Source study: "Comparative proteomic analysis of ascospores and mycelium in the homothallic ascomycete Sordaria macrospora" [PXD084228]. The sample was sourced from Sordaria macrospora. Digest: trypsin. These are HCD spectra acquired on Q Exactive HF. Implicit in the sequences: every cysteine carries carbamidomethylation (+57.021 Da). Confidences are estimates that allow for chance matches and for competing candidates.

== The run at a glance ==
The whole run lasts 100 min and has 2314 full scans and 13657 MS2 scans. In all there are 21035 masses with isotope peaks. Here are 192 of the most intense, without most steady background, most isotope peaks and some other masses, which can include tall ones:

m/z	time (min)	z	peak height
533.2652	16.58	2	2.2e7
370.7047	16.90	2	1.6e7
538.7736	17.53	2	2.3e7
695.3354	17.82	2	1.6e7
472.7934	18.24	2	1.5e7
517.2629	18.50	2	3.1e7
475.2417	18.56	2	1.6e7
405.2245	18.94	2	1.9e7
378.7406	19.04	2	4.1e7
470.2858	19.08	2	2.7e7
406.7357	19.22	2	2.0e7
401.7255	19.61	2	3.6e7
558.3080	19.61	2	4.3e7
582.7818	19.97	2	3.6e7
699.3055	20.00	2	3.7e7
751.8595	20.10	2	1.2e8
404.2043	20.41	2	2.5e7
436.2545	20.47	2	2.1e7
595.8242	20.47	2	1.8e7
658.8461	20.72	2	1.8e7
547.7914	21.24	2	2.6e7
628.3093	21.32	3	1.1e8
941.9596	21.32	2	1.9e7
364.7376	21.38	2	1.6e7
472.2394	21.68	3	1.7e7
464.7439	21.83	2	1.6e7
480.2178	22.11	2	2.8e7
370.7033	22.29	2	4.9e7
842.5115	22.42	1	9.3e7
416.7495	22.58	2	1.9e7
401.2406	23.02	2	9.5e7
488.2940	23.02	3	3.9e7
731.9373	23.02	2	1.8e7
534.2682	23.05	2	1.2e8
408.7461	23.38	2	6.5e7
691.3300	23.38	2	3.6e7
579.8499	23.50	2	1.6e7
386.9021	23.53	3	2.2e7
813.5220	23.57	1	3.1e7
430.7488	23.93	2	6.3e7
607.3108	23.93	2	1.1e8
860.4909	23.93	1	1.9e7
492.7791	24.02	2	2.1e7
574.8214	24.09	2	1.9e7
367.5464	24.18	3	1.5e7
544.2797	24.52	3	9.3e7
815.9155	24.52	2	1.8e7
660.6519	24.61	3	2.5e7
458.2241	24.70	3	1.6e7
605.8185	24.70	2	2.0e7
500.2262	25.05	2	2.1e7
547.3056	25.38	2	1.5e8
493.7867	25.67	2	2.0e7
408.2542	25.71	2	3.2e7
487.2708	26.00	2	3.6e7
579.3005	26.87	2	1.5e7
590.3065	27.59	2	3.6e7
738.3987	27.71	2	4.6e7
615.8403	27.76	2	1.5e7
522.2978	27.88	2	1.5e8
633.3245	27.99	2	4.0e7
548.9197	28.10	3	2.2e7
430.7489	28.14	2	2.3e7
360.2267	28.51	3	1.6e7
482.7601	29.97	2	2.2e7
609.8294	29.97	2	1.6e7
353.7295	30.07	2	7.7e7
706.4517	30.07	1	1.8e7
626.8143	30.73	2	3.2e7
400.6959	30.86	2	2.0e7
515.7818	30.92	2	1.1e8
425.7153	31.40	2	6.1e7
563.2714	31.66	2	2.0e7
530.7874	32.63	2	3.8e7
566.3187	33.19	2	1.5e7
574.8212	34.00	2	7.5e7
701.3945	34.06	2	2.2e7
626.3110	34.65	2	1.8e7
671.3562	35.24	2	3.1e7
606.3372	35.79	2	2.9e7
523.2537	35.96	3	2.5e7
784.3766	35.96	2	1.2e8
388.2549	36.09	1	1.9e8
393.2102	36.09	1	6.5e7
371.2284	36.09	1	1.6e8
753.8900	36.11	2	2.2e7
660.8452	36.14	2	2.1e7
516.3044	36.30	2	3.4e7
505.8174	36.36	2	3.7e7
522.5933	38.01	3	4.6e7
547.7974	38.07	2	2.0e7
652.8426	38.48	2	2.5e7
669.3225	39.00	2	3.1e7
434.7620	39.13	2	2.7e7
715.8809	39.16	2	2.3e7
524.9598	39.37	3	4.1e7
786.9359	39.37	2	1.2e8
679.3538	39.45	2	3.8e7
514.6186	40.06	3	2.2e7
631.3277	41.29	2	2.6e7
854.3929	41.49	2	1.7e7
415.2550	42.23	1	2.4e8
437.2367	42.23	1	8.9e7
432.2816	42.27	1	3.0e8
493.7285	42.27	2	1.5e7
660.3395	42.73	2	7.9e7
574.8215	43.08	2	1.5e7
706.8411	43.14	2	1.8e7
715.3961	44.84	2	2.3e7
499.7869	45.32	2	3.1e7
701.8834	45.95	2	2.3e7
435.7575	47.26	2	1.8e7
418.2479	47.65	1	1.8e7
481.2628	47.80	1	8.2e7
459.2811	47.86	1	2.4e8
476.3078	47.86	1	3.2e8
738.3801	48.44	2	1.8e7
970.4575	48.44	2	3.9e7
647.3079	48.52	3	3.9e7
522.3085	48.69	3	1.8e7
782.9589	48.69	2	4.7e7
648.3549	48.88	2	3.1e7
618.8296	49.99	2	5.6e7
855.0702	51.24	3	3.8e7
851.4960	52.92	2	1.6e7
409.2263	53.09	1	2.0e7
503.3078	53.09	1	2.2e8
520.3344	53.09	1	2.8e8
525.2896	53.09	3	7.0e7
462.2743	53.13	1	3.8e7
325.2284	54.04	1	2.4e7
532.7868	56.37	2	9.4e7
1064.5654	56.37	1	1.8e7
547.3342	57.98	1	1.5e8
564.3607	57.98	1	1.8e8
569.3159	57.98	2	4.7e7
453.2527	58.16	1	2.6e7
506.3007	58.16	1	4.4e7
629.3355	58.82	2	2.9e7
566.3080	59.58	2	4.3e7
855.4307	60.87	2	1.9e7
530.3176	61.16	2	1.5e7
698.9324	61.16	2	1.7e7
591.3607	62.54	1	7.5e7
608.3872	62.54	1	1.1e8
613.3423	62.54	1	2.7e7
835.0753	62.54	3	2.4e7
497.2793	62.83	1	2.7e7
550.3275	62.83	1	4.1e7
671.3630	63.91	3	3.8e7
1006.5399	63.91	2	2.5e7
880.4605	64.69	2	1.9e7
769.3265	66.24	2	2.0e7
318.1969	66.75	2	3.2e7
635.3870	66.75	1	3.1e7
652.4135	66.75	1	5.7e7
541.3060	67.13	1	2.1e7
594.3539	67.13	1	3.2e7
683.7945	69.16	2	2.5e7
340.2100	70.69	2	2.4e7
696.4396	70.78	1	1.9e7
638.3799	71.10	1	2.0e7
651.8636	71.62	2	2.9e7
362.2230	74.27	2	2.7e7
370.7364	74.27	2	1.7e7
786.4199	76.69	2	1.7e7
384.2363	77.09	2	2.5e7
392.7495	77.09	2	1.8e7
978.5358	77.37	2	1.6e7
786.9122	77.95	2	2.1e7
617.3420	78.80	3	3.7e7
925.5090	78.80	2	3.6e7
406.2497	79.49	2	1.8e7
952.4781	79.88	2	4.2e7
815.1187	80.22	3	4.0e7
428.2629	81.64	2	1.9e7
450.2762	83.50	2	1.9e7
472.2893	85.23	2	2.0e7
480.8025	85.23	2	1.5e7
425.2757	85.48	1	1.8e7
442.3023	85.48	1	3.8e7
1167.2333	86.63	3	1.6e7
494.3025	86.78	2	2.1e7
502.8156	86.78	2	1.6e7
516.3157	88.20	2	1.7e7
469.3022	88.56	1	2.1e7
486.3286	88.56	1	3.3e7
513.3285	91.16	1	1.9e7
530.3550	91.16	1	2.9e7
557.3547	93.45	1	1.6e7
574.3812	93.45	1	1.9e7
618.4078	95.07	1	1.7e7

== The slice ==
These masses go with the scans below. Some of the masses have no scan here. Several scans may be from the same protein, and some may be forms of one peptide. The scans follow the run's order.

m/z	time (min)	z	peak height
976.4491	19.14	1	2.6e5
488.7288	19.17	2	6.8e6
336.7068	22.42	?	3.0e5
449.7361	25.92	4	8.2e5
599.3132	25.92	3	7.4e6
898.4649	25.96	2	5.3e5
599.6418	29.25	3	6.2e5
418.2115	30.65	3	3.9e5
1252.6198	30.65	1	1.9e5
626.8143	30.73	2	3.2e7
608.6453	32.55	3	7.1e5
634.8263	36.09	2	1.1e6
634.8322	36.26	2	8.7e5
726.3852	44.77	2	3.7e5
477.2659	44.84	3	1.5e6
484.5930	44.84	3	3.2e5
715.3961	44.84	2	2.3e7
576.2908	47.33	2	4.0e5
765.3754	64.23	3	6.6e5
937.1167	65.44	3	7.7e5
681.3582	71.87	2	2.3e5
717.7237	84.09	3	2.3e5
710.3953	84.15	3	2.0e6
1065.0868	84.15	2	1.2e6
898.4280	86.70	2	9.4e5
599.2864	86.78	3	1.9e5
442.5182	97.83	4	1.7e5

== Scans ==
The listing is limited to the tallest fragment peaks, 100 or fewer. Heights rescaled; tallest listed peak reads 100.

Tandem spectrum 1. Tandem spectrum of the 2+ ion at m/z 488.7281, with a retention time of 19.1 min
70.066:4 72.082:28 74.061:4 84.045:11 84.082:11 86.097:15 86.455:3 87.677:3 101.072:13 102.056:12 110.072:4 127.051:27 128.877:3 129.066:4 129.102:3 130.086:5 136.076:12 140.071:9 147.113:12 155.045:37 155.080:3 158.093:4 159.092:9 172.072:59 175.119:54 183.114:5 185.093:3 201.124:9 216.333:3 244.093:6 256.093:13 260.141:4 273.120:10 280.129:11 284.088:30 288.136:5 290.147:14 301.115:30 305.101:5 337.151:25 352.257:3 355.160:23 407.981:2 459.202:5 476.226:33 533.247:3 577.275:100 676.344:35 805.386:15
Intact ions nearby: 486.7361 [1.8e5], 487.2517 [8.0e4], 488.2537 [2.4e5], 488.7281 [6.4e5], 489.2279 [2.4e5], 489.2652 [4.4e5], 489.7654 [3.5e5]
Best match: GNEVTWDR
P(correct): 0.99
Fragment assignments: {"175.119": "y1", "290.147": "y2", "476.226": "y3", "577.275": "y4", "676.344": "y5", "805.386": "y6", "172.072": "b2", "301.115": "b3", "158.093": "y1-NH3", "459.202": "y3-NH3", "155.045": "b2-NH3", "284.088": "b3-NH3", "273.120": "a3", "183.114": "int VT-H2O", "201.124": "int VT", "244.093": "int NE", "260.141": "int TW-CO", "288.136": "int TW", "72.082": "Imm-V", "74.061": "Imm-T", "84.045": "Imm-E-H2O", "102.056": "Imm-E", "159.092": "Imm-W"}

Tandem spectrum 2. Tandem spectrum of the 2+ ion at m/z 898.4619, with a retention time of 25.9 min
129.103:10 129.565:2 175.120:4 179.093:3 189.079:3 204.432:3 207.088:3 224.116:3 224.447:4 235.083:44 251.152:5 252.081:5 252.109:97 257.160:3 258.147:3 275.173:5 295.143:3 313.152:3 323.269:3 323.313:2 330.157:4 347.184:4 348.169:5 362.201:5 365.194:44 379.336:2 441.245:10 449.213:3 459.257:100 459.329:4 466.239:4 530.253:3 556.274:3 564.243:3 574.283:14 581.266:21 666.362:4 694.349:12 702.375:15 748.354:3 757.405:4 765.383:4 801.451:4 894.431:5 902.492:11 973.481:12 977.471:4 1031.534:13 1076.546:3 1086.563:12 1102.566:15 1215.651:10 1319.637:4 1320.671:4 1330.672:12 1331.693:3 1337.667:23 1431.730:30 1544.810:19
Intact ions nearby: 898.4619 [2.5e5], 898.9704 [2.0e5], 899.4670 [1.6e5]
Best match: NHLTDLAETVKDPSQK
P(correct): 0.99
Fragment assignments: {"275.173": "y2", "362.201": "y3", "459.257": "y4", "574.283": "y5", "702.375": "y6", "801.451": "y7", "902.492": "y8", "1031.534": "y9", "1102.566": "y10", "1215.651": "y11", "1330.672": "y12", "1431.730": "y13", "1544.810": "y14", "252.109": "b2", "365.194": "b3", "466.239": "b4", "581.266": "b5", "694.349": "b6", "765.383": "b7", "894.431": "b8", "1337.667": "b12", "129.103": "y1-H2O", "257.160": "y2-H2O", "258.147": "y2-NH3", "441.245": "y4-H2O", "556.274": "y5-H2O", "235.083": "b2-NH3", "347.184": "b3-H2O", "348.169": "b3-NH3", "449.213": "b4-NH3", "564.243": "b5-NH3", "748.354": "b7-NH3", "977.471": "b9-H2O", "1076.546": "b10-H2O", "1319.637": "b12-H2O", "224.116": "a2", "251.152": "int HL", "313.152": "int PSQ"}

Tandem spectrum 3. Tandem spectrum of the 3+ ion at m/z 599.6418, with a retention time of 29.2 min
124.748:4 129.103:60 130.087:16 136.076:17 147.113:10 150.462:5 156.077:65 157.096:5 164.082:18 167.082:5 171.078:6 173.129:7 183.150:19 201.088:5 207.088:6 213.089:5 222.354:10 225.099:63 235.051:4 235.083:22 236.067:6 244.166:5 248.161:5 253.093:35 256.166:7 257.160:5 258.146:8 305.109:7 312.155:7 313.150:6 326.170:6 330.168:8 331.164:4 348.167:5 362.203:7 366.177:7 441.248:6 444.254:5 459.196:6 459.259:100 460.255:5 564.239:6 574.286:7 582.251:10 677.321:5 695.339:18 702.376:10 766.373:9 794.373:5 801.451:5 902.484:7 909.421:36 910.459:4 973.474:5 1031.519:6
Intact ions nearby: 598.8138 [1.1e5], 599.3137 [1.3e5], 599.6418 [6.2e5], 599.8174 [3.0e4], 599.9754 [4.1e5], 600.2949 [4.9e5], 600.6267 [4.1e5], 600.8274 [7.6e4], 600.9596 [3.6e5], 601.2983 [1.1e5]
Against scan 2, the neutral mass is about 0.99 Da heavier. Shared peaks include scan 2's y3, y4, y5, y6, y7, y8 and y9. Shifted by that mass: scan 2's b5 to 582.251, b6 to 695.339, b7 to 766.373.
Best match: N[Deamidated]HLTDLAETVKDPSQK
P(correct): 0.99
Fragment assignments: {"147.113": "y1", "362.203": "y3", "459.259": "y4", "574.286": "y5", "702.376": "y6", "801.451": "y7", "902.484": "y8", "1031.519": "y9", "253.093": "b2", "366.177": "b3", "582.251": "b5", "695.339": "b6", "348.167": "b6(2+)", "766.373": "b7", "129.103": "y1-H2O", "130.087": "y1-NH3", "257.160": "y2-H2O", "258.146": "y2-NH3", "441.248": "y4-H2O", "235.083": "b2-H2O", "236.067": "b2-NH3", "564.239": "b5-H2O", "677.321": "b6-H2O", "225.099": "a2", "201.088": "int AE", "213.089": "int DP", "312.155": "int LTD-H2O", "313.150": "int PSQ", "330.168": "int LTD"}

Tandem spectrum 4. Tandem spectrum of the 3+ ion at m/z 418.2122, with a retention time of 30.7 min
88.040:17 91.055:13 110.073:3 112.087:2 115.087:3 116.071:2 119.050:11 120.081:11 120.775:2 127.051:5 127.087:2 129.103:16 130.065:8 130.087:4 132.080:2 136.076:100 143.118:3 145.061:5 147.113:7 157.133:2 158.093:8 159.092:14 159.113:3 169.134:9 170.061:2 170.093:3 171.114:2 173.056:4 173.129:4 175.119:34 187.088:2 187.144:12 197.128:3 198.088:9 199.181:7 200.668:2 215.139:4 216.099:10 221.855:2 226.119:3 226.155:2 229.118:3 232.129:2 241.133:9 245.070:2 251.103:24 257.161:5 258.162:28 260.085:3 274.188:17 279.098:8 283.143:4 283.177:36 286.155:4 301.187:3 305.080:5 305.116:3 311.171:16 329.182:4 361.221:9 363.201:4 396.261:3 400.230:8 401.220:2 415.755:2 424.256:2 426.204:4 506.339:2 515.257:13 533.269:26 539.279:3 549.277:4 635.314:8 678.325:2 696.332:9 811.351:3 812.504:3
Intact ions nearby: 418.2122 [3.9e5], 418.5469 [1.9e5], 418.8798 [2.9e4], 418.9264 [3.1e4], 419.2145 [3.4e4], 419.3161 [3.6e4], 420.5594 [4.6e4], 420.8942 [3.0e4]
Best match: GGTIIDYDGSVR
P(correct): 0.99
Fragment assignments: {"175.119": "y1", "274.188": "y2", "361.221": "y3", "533.269": "y5", "696.332": "y6", "811.351": "y7", "216.099": "b3", "329.182": "b4", "158.093": "y1-NH3", "257.161": "y2-NH3", "400.230": "y4-H2O", "401.220": "y4-NH3", "515.257": "y5-H2O", "678.325": "y6-H2O", "198.088": "b3-H2O", "311.171": "b4-H2O", "424.256": "b5-H2O", "539.279": "b6-H2O", "301.187": "a4", "127.051": "int GS-H2O", "145.061": "int GS", "173.056": "int DG", "187.144": "int TI-CO", "197.128": "int TI-H2O", "215.139": "int TI", "229.118": "int ID", "251.103": "int DY-CO", "279.098": "int DY", "88.040": "Imm-D", "112.087": "Imm-R-NH3", "136.076": "Imm-Y"}

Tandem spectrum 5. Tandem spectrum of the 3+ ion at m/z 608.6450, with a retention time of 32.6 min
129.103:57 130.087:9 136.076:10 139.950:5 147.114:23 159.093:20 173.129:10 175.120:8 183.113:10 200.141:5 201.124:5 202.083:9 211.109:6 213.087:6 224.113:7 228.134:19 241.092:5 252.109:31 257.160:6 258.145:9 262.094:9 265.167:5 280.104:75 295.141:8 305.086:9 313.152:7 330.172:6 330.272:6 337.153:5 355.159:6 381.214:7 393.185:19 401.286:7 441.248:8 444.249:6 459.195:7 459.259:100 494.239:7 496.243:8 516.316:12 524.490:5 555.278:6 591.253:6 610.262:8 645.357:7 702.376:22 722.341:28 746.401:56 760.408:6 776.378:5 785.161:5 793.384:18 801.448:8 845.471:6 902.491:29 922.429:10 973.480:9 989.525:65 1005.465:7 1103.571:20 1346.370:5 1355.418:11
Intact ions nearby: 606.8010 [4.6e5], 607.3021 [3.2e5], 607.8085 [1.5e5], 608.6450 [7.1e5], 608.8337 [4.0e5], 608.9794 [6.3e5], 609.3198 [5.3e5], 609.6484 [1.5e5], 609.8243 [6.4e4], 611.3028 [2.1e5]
Relative to scan 2, this peptide measures about 28.00 Da heavier. The peaks in common include that scan's y4, y6, y7 and y8. Shifted by that mass: that scan's b4 to 494.239, b6 to 722.341, b7 to 793.384, b8 to 922.429.
Best match: [Formyl]-NHLTDLAETVKDPSQK
P(correct): 0.85
Fragment assignments: {"147.114": "y1", "459.259": "y4", "702.376": "y6", "801.448": "y7", "902.491": "y8", "280.104": "b2", "393.185": "b3", "494.239": "b4", "722.341": "b6", "793.384": "b7", "922.429": "b8", "129.103": "y1-H2O", "130.087": "y1-NH3", "257.160": "y2-H2O", "258.145": "y2-NH3", "441.248": "y4-H2O", "262.094": "b2-H2O", "591.253": "b5-H2O", "1005.465": "b9-H2O", "252.109": "a2", "173.129": "int TV-CO", "183.113": "int TV-H2O", "201.124": "int TV", "213.087": "int DP", "295.141": "int PSQ-H2O", "313.152": "int PSQ", "444.249": "int TVKD"}

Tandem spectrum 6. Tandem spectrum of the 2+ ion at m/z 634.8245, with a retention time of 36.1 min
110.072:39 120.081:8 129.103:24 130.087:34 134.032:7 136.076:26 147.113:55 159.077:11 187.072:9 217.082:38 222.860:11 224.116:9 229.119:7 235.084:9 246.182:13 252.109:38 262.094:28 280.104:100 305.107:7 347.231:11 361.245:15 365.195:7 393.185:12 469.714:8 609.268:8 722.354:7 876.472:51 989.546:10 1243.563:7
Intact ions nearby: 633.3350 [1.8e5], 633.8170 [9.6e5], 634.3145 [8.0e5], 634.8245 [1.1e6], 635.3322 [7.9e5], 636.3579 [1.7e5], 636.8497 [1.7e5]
Against scan 5, this peptide measures about 555.28 Da lighter. The peaks in common include scan 5's b2, b3, b6 and y1.
Best match: [Formyl]-NHLTDLAETVK
P(correct): 0.90
Fragment assignments: {"147.113": "y1", "246.182": "y2", "347.231": "y3", "876.472": "y8", "989.546": "y9", "280.104": "b2", "393.185": "b3", "609.268": "b5", "722.354": "b6", "129.103": "y1-H2O", "130.087": "y1-NH3", "262.094": "b2-H2O", "252.109": "a2", "365.195": "a3", "217.082": "int TD", "229.119": "int DL", "110.072": "Imm-H"}

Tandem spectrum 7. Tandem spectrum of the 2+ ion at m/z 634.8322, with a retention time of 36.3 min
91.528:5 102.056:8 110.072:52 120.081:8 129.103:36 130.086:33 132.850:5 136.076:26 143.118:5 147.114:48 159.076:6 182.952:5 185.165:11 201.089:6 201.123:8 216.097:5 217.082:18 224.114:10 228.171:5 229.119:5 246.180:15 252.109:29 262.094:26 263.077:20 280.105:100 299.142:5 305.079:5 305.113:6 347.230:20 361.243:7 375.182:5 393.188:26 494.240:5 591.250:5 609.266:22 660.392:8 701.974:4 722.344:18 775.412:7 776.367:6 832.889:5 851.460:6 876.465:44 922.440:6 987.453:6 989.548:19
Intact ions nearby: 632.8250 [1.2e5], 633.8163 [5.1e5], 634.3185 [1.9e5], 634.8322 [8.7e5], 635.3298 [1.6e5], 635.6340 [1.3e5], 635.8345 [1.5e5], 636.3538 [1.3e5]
Same precursor as scan 6 and at about the same time. Recurring here: that scan's b3, b5, b6, y1, y2, y3, y8 and y9.
Best match: [Formyl]-NHLTDLAETVK
P(correct): 0.90
Fragment assignments: {"147.114": "y1", "246.180": "y2", "347.230": "y3", "660.392": "y6", "775.412": "y7", "876.465": "y8", "989.548": "y9", "280.105": "b2", "393.188": "b3", "494.240": "b4", "609.266": "b5", "722.344": "b6", "922.440": "b8", "129.103": "y1-H2O", "130.086": "y1-NH3", "228.171": "y2-H2O", "262.094": "b2-H2O", "263.077": "b2-NH3", "375.182": "b3-H2O", "591.250": "b5-H2O", "776.367": "b7-NH3", "252.109": "a2", "201.123": "int TV", "217.082": "int TD", "229.119": "int DL", "102.056": "Imm-E", "110.072": "Imm-H"}

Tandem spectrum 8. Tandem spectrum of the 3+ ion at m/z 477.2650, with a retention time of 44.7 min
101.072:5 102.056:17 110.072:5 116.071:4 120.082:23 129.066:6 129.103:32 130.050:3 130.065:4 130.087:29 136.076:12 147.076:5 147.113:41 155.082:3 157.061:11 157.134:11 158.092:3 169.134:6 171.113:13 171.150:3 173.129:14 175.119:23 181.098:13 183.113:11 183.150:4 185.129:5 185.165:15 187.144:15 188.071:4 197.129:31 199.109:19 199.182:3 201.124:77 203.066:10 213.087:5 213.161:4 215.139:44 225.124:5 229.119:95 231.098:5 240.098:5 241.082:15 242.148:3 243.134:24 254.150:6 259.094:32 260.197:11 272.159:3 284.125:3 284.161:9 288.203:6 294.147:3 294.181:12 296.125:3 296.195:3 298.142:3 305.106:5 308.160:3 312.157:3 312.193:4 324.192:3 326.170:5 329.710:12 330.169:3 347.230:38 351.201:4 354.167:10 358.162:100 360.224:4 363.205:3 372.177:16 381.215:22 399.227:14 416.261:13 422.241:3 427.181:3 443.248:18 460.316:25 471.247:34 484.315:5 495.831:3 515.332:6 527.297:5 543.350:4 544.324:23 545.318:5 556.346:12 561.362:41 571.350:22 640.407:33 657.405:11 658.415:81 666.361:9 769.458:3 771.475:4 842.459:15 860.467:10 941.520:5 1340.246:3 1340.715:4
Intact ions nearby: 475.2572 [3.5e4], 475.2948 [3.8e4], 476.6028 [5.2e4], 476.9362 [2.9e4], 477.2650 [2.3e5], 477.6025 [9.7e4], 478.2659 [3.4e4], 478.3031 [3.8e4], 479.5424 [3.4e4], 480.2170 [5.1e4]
Best match: VEEIVSDPTLSLK
P(correct): 0.99
Fragment assignments: {"147.113": "y1", "260.197": "y2", "347.230": "y3", "460.316": "y4", "561.362": "y5", "658.415": "y6", "329.710": "y6(2+)", "860.467": "y8", "229.119": "b2", "358.162": "b3", "471.247": "b4", "129.103": "y1-H2O", "130.087": "y1-NH3", "543.350": "y5-H2O", "640.407": "y6-H2O", "842.459": "y8-H2O", "201.124": "a2", "330.169": "a3", "443.248": "a4", "171.113": "int PT-CO", "181.098": "int PT-H2O", "185.165": "int IV-CO", "187.144": "int TL-CO", "197.129": "int TL-H2O", "199.109": "int PT", "203.066": "int SD", "213.087": "int DP", "213.161": "int IV", "215.139": "int TL", "225.124": "int EI-H2O", "231.098": "int EE-CO", "241.082": "int EE-H2O", "243.134": "int EI", "259.094": "int EE", "294.181": "int PTL-H2O", "312.193": "int PTL", "354.167": "int EEI-H2O", "372.177": "int EEI", "399.227": "int PTLS", "102.056": "Imm-E"}

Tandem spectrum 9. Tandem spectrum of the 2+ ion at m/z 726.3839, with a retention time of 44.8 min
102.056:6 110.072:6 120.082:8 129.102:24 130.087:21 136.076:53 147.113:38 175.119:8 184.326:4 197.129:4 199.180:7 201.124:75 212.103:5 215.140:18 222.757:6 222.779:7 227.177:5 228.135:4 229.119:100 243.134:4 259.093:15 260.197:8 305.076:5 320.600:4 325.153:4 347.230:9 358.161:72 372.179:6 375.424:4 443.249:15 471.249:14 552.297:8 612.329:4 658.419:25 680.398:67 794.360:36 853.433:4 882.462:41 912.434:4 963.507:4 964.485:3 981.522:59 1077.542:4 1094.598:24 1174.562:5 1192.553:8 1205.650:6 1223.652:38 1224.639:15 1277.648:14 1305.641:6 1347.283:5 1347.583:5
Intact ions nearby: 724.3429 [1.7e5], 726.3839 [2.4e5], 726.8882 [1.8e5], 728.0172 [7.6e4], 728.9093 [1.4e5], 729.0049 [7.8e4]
Against scan 8, the neutral mass is about 21.98 Da heavier. Shared peaks include scan 8's b2, b3, b4, y1, y2, y3 and y6. Shifted by that mass: scan 8's y8 to 882.462.
Best match: VEEIVSDPTLSLK + a sodium ion in place of a proton (+21.982 Da) (site open)
P(correct): 0.90
Fragment assignments: {"147.113": "y1", "260.197": "y2", "347.230": "y3", "658.419": "y6", "882.462": "y8", "981.522": "y9", "1094.598": "y10", "1223.652": "y11", "612.329": "y11(2+)", "229.119": "b2", "358.161": "b3", "471.249": "b4", "794.360": "b7", "1192.553": "b11", "1305.641": "b12", "129.102": "y1-H2O", "130.087": "y1-NH3", "963.507": "y9-H2O", "964.485": "y9-NH3", "1205.650": "y11-H2O", "552.297": "b5-H2O", "1174.562": "b11-H2O", "201.124": "a2", "443.249": "a4", "197.129": "int TL-H2O", "215.140": "int TL", "243.134": "int EI", "259.093": "int EE", "372.179": "int EEI", "102.056": "Imm-E"}

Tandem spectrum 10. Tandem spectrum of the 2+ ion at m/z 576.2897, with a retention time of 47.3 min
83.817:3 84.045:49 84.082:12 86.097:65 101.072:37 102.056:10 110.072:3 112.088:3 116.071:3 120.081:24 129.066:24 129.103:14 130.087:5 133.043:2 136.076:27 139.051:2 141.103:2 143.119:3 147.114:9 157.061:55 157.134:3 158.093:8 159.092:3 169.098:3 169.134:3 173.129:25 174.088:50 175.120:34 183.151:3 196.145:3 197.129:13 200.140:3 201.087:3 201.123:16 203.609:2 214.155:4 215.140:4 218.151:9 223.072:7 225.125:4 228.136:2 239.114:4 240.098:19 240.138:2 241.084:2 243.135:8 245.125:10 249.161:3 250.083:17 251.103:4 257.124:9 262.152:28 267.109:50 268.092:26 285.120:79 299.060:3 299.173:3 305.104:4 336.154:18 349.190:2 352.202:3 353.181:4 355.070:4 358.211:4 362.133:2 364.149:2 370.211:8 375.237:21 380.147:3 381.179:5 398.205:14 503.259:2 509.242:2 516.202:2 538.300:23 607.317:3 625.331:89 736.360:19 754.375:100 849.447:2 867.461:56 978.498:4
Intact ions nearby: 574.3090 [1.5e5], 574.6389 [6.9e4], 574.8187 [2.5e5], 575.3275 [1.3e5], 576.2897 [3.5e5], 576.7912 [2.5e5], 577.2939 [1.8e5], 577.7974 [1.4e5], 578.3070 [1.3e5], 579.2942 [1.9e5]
Best match: [Formyl]-QQLESYISR
P(correct): 0.85
Fragment assignments: {"175.120": "y1", "262.152": "y2", "375.237": "y3", "538.300": "y4", "625.331": "y5", "754.375": "y6", "867.461": "y7", "157.061": "b1", "285.120": "b2", "398.205": "b3", "158.093": "y1-NH3", "245.125": "y2-NH3", "358.211": "y3-NH3", "607.317": "y5-H2O", "736.360": "y6-H2O", "849.447": "y7-H2O", "978.498": "y8-NH3", "267.109": "b2-H2O", "268.092": "b2-NH3", "381.179": "b3-NH3", "509.242": "b4-H2O", "129.066": "a1", "257.124": "a2", "370.211": "a3", "173.129": "int IS-CO", "201.123": "int IS", "215.140": "int LE-CO", "225.125": "int LE-H2O", "243.135": "int LE", "251.103": "int SY", "362.133": "int ESY-H2O", "380.147": "int ESY", "84.045": "Imm-E-H2O", "86.097": "Imm-L/I", "101.072": "Imm-Q", "102.056": "Imm-E", "112.088": "Imm-R-NH3", "136.076": "Imm-Y"}

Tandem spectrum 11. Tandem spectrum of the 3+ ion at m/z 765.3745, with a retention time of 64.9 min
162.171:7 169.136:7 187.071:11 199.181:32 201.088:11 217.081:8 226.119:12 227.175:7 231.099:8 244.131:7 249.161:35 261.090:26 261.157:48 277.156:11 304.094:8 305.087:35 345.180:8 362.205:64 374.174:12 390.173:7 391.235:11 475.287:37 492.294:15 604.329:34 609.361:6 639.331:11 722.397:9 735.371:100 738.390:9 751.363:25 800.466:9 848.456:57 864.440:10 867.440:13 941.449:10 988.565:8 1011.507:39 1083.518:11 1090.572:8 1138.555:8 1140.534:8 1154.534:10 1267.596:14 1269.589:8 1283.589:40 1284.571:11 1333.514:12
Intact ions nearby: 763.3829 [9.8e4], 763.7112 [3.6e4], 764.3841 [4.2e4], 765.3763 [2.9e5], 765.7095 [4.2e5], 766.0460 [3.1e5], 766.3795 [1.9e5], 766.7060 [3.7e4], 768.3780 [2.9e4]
Best match: ILQHM[Oxidation]VETDAEYIMELTNK
P(correct): 0.99
Fragment assignments: {"261.157": "y2", "362.205": "y3", "475.287": "y4", "604.329": "y5", "735.371": "y6", "848.456": "y7", "1011.507": "y8", "227.175": "b2", "492.294": "b4", "639.331": "b5", "738.390": "b6", "867.440": "b7", "1083.518": "b9", "1154.534": "b10", "1283.589": "b11", "244.131": "y2-NH3", "345.180": "y3-NH3", "199.181": "a2", "187.071": "int DA", "201.088": "int AE", "217.081": "int TD", "231.099": "int ET", "249.161": "int YI-CO", "261.090": "int ME", "277.156": "int YI", "374.174": "int IME"}

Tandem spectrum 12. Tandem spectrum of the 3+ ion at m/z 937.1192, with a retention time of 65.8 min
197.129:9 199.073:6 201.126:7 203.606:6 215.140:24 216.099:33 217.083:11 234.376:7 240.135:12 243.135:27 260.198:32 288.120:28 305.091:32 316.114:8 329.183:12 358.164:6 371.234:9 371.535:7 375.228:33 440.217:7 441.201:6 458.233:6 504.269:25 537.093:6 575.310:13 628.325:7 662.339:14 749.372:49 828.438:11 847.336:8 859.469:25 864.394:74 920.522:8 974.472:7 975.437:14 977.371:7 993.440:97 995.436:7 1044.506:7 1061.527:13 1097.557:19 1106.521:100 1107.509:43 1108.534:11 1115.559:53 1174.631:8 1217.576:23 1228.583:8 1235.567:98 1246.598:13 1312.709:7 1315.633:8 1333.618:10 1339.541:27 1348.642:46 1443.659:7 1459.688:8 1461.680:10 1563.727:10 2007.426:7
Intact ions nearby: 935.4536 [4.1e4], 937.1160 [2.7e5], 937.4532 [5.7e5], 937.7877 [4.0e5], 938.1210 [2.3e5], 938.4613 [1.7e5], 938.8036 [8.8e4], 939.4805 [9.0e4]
Best match: EKIEQSLSEAMSQLEIEDSSAEDLK
P(correct): 0.99
Fragment assignments: {"260.198": "y2", "375.228": "y3", "504.269": "y4", "575.310": "y5", "662.339": "y6", "749.372": "y7", "864.394": "y8", "993.440": "y9", "1106.521": "y10", "1235.567": "y11", "1348.642": "y12", "1563.727": "y14", "371.234": "b3", "628.325": "b5", "828.438": "b7", "1044.506": "b9", "1115.559": "b10", "1246.598": "b11", "1333.618": "b12", "1461.680": "b13", "975.437": "y9-H2O", "1217.576": "y11-H2O", "1459.688": "y13-NH3", "240.135": "b2-H2O", "1097.557": "b10-H2O", "1228.583": "b11-H2O", "1315.633": "b12-H2O", "1443.659": "b13-H2O", "199.073": "int SE-H2O", "215.140": "int IE-CO", "216.099": "int QS", "217.083": "int SE", "243.135": "int IE", "288.120": "int SEA", "316.114": "int AED", "329.183": "int QSL", "358.164": "int IED"}

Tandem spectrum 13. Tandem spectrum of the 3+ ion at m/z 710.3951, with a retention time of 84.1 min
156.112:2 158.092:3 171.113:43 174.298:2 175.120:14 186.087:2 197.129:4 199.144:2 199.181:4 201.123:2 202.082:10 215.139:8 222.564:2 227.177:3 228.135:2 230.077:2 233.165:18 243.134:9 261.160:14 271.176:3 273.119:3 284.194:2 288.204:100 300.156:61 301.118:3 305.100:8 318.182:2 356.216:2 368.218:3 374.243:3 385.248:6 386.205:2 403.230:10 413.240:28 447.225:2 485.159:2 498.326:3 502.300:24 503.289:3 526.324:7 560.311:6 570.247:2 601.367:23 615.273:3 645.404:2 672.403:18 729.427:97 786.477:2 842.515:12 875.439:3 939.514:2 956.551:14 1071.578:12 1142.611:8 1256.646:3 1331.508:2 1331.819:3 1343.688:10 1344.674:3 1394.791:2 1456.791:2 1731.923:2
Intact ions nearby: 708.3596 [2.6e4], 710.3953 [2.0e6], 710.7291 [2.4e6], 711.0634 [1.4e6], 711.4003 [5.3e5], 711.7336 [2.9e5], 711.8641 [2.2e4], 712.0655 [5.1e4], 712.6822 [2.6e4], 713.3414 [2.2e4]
Best match: GIEIIFLSNADNLGAVVDLR
P(correct): 0.99
Fragment assignments: {"175.120": "y1", "288.204": "y2", "403.230": "y3", "502.300": "y4", "601.367": "y5", "672.403": "y6", "729.427": "y7", "842.515": "y8", "956.551": "y9", "1071.578": "y10", "1142.611": "y11", "1256.646": "y12", "1343.688": "y13", "1456.791": "y14", "171.113": "b2", "300.156": "b3", "413.240": "b4", "526.324": "b5", "786.477": "b7", "158.092": "y1-NH3", "271.176": "y2-NH3", "386.205": "y3-NH3", "356.216": "y7-H2O(2+)", "939.514": "y9-NH3", "385.248": "a4", "498.326": "a5", "186.087": "int NA", "199.144": "int VV", "199.181": "int II-CO", "201.123": "int LS", "202.082": "int SN", "215.139": "int IE-CO", "227.177": "int II", "228.135": "int NL", "230.077": "int DN", "233.165": "int IF-CO", "243.134": "int IE", "261.160": "int IF", "273.119": "int SNA", "374.243": "int IIF", "503.289": "int EIIF"}

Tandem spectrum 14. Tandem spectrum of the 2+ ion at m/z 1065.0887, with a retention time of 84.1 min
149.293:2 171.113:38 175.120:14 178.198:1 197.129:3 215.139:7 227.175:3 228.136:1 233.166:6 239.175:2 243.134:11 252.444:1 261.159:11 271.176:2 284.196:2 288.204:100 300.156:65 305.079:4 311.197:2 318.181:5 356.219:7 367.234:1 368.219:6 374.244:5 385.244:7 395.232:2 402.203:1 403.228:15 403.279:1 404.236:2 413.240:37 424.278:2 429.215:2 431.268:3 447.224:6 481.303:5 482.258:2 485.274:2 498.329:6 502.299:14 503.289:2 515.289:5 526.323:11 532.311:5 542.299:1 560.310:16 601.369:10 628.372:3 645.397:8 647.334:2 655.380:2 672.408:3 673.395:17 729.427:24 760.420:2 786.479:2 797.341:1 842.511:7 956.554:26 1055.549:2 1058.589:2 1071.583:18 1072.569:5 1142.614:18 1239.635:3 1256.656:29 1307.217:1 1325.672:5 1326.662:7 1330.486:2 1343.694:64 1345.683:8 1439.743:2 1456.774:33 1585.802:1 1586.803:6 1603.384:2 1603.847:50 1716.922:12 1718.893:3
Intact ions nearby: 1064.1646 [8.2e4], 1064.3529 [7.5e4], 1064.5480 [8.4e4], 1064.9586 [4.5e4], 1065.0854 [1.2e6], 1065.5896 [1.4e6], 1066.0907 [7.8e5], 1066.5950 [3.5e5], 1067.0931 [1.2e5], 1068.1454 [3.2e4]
The same neutral mass as scan 13, at another charge and at about the same time. Recurring here: that scan's y7, y8, y9, y10, y11, y12, y13 and y14.
Best match: GIEIIFLSNADNLGAVVDLR
P(correct): 0.99
Fragment assignments: {"175.120": "y1", "288.204": "y2", "403.228": "y3", "502.299": "y4", "601.369": "y5", "672.408": "y6", "729.427": "y7", "842.511": "y8", "956.554": "y9", "1071.583": "y10", "1142.614": "y11", "1256.656": "y12", "1343.694": "y13", "1456.774": "y14", "1603.847": "y15", "1716.922": "y16", "171.113": "b2", "300.156": "b3", "413.240": "b4", "526.323": "b5", "673.395": "b6", "786.479": "b7", "1058.589": "b10", "271.176": "y2-NH3", "485.274": "y4-NH3", "1239.635": "y12-NH3", "1325.672": "y13-H2O", "1326.662": "y13-NH3", "395.232": "b4-H2O", "655.380": "b6-H2O", "1439.743": "b14-H2O", "385.244": "a4", "498.329": "a5", "645.397": "a6", "215.139": "int IE-CO", "227.175": "int II", "228.136": "int NL", "233.166": "int IF-CO", "243.134": "int IE", "261.159": "int IF", "356.219": "int IEI", "374.244": "int IIF", "503.289": "int EIIF"}

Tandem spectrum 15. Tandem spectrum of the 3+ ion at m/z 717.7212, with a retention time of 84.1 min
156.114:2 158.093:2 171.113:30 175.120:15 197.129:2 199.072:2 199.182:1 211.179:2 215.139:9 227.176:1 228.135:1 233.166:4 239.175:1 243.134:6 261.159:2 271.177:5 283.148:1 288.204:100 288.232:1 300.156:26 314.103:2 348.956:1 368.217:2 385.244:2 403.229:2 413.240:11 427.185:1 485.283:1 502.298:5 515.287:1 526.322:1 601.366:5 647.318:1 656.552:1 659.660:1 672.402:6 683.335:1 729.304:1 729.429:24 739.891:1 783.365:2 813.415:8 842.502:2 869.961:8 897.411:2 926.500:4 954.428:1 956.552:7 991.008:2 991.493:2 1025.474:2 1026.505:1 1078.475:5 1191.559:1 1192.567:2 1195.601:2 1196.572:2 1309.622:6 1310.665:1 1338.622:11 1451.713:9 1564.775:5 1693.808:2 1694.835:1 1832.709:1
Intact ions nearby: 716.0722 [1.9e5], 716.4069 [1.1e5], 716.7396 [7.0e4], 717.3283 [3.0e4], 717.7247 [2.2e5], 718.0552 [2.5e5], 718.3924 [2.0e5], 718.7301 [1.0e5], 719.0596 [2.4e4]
Against scan 13, the neutral mass is about 21.98 Da heavier. The peaks in common include scan 13's y2, y3, y4, y5, y6, y7, y8 and y9.
Best match: GIEIIFLSNADNLGAVVDLR plus a sodium ion in place of a proton (+21.982 Da), site not determined
P(correct): 0.90
Fragment assignments: {"175.120": "y1", "288.204": "y2", "403.229": "y3", "502.298": "y4", "601.366": "y5", "672.402": "y6", "729.429": "y7", "842.502": "y8", "956.552": "y9", "683.335": "y13(2+)", "739.891": "y14(2+)", "813.415": "y15(2+)", "869.961": "y16(2+)", "926.500": "y17(2+)", "991.008": "y18(2+)", "171.113": "b2", "300.156": "b3", "413.240": "b4", "526.322": "b5", "1195.601": "b11", "1309.622": "b12", "158.093": "y1-NH3", "271.177": "y2-NH3", "385.244": "a4", "199.182": "int II-CO", "215.139": "int IE-CO", "227.176": "int II", "228.135": "int NL", "233.166": "int IF-CO", "243.134": "int IE", "261.159": "int IF"}

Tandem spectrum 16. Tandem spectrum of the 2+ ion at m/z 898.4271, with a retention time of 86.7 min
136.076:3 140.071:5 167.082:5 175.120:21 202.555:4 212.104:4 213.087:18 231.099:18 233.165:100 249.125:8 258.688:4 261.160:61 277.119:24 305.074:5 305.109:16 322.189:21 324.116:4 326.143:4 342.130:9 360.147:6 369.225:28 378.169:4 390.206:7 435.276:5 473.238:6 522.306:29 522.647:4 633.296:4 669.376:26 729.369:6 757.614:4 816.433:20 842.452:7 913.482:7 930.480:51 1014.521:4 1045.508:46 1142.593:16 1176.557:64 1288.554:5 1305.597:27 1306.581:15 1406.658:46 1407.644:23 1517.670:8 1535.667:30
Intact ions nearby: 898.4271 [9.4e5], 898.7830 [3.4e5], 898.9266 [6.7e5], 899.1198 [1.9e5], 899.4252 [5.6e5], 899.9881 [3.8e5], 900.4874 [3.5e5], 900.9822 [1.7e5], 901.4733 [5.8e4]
Best match: LFETEMDNFFSLFR
P(correct): 0.99
Fragment assignments: {"175.120": "y1", "322.189": "y2", "435.276": "y3", "522.306": "y4", "669.376": "y5", "816.433": "y6", "930.480": "y7", "1045.508": "y8", "1176.557": "y9", "1305.597": "y10", "1406.658": "y11", "1535.667": "y12", "261.160": "b2", "390.206": "b3", "1288.554": "y10-NH3", "1517.670": "y12-H2O", "473.238": "b4-H2O", "233.165": "a2", "213.087": "int ET-H2O", "231.099": "int ET", "249.125": "int FE-CO", "277.119": "int FE", "378.169": "int FET"}

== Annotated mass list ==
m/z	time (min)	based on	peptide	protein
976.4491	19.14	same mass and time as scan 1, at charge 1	GNEVTWDR	UTP--glucose-1-phosphate uridylyltransferase (A0A8S8ZWD4)
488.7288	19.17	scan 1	GNEVTWDR	UTP--glucose-1-phosphate uridylyltransferase (A0A8S8ZWD4)
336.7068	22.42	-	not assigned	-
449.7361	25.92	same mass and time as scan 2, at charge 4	NHLTDLAETVKDPSQK	UTP--glucose-1-phosphate uridylyltransferase (A0A8S8ZWD4)
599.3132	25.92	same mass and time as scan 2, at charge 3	NHLTDLAETVKDPSQK	UTP--glucose-1-phosphate uridylyltransferase (A0A8S8ZWD4)
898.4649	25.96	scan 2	NHLTDLAETVKDPSQK	UTP--glucose-1-phosphate uridylyltransferase (A0A8S8ZWD4)
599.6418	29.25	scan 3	N[Deamidated]HLTDLAETVKDPSQK	UTP--glucose-1-phosphate uridylyltransferase (A0A8S8ZWD4)
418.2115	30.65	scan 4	GGTIIDYDGSVR	UTP--glucose-1-phosphate uridylyltransferase (A0A8S8ZWD4)
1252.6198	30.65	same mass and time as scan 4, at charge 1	GGTIIDYDGSVR	UTP--glucose-1-phosphate uridylyltransferase (A0A8S8ZWD4)
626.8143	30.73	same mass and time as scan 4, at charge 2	GGTIIDYDGSVR	UTP--glucose-1-phosphate uridylyltransferase (A0A8S8ZWD4)
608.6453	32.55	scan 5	[Formyl]-NHLTDLAETVKDPSQK	UTP--glucose-1-phosphate uridylyltransferase (A0A8S8ZWD4)
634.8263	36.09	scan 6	[Formyl]-NHLTDLAETVK	UTP--glucose-1-phosphate uridylyltransferase (A0A8S8ZWD4)
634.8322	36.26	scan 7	[Formyl]-NHLTDLAETVK	UTP--glucose-1-phosphate uridylyltransferase (A0A8S8ZWD4)
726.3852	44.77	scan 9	VEEIVSDPTLSLK plus a sodium ion in place of a proton (+21.982 Da), site not determined	non-chaperonin molecular chaperone ATPase (A0A8S8ZGD3)
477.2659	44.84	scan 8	VEEIVSDPTLSLK	non-chaperonin molecular chaperone ATPase (A0A8S8ZGD3)
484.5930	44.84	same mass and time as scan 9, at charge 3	VEEIVSDPTLSLK, carrying a sodium ion in place of a proton (+21.982 Da) at an undetermined site	non-chaperonin molecular chaperone ATPase (A0A8S8ZGD3)
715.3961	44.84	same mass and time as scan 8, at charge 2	VEEIVSDPTLSLK	non-chaperonin molecular chaperone ATPase (A0A8S8ZGD3)
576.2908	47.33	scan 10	[Formyl]-QQLESYISR	non-chaperonin molecular chaperone ATPase (A0A8S8ZGD3)
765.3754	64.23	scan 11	ILQHM[Oxidation]VETDAEYIMELTNK	UTP--glucose-1-phosphate uridylyltransferase (A0A8S8ZWD4)
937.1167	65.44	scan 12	EKIEQSLSEAMSQLEIEDSSAEDLK	non-chaperonin molecular chaperone ATPase (A0A8S8ZGD3)
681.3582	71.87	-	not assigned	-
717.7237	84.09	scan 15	GIEIIFLSNADNLGAVVDLR and a sodium ion in place of a proton (+21.982 Da), position not fixed by the fragments	UTP--glucose-1-phosphate uridylyltransferase (A0A8S8ZWD4)
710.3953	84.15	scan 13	GIEIIFLSNADNLGAVVDLR	UTP--glucose-1-phosphate uridylyltransferase (A0A8S8ZWD4)
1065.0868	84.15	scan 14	GIEIIFLSNADNLGAVVDLR	UTP--glucose-1-phosphate uridylyltransferase (A0A8S8ZWD4)
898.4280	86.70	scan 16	LFETEMDNFFSLFR	UTP--glucose-1-phosphate uridylyltransferase (A0A8S8ZWD4)
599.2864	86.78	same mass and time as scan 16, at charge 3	LFETEMDNFFSLFR	UTP--glucose-1-phosphate uridylyltransferase (A0A8S8ZWD4)
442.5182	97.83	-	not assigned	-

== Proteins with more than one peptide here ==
- Scans 1, 2, 3, 4, 5, 6, 7, 11, 13, 14, 15 and 16: 7 peptides of UTP--glucose-1-phosphate uridylyltransferase (SMACR_04810, A0A8S8ZWD4). These scans cover residues 51-66, 68-81, 90-97, 256-294 and 301-312 of its 497 residues.
- Scans 8, 9, 10 and 12: 3 peptides of non-chaperonin molecular chaperone ATPase (SMACR_04972, A0A8S8ZGD3). These scans cover residues 630-651 and 658-682 of its 699 residues.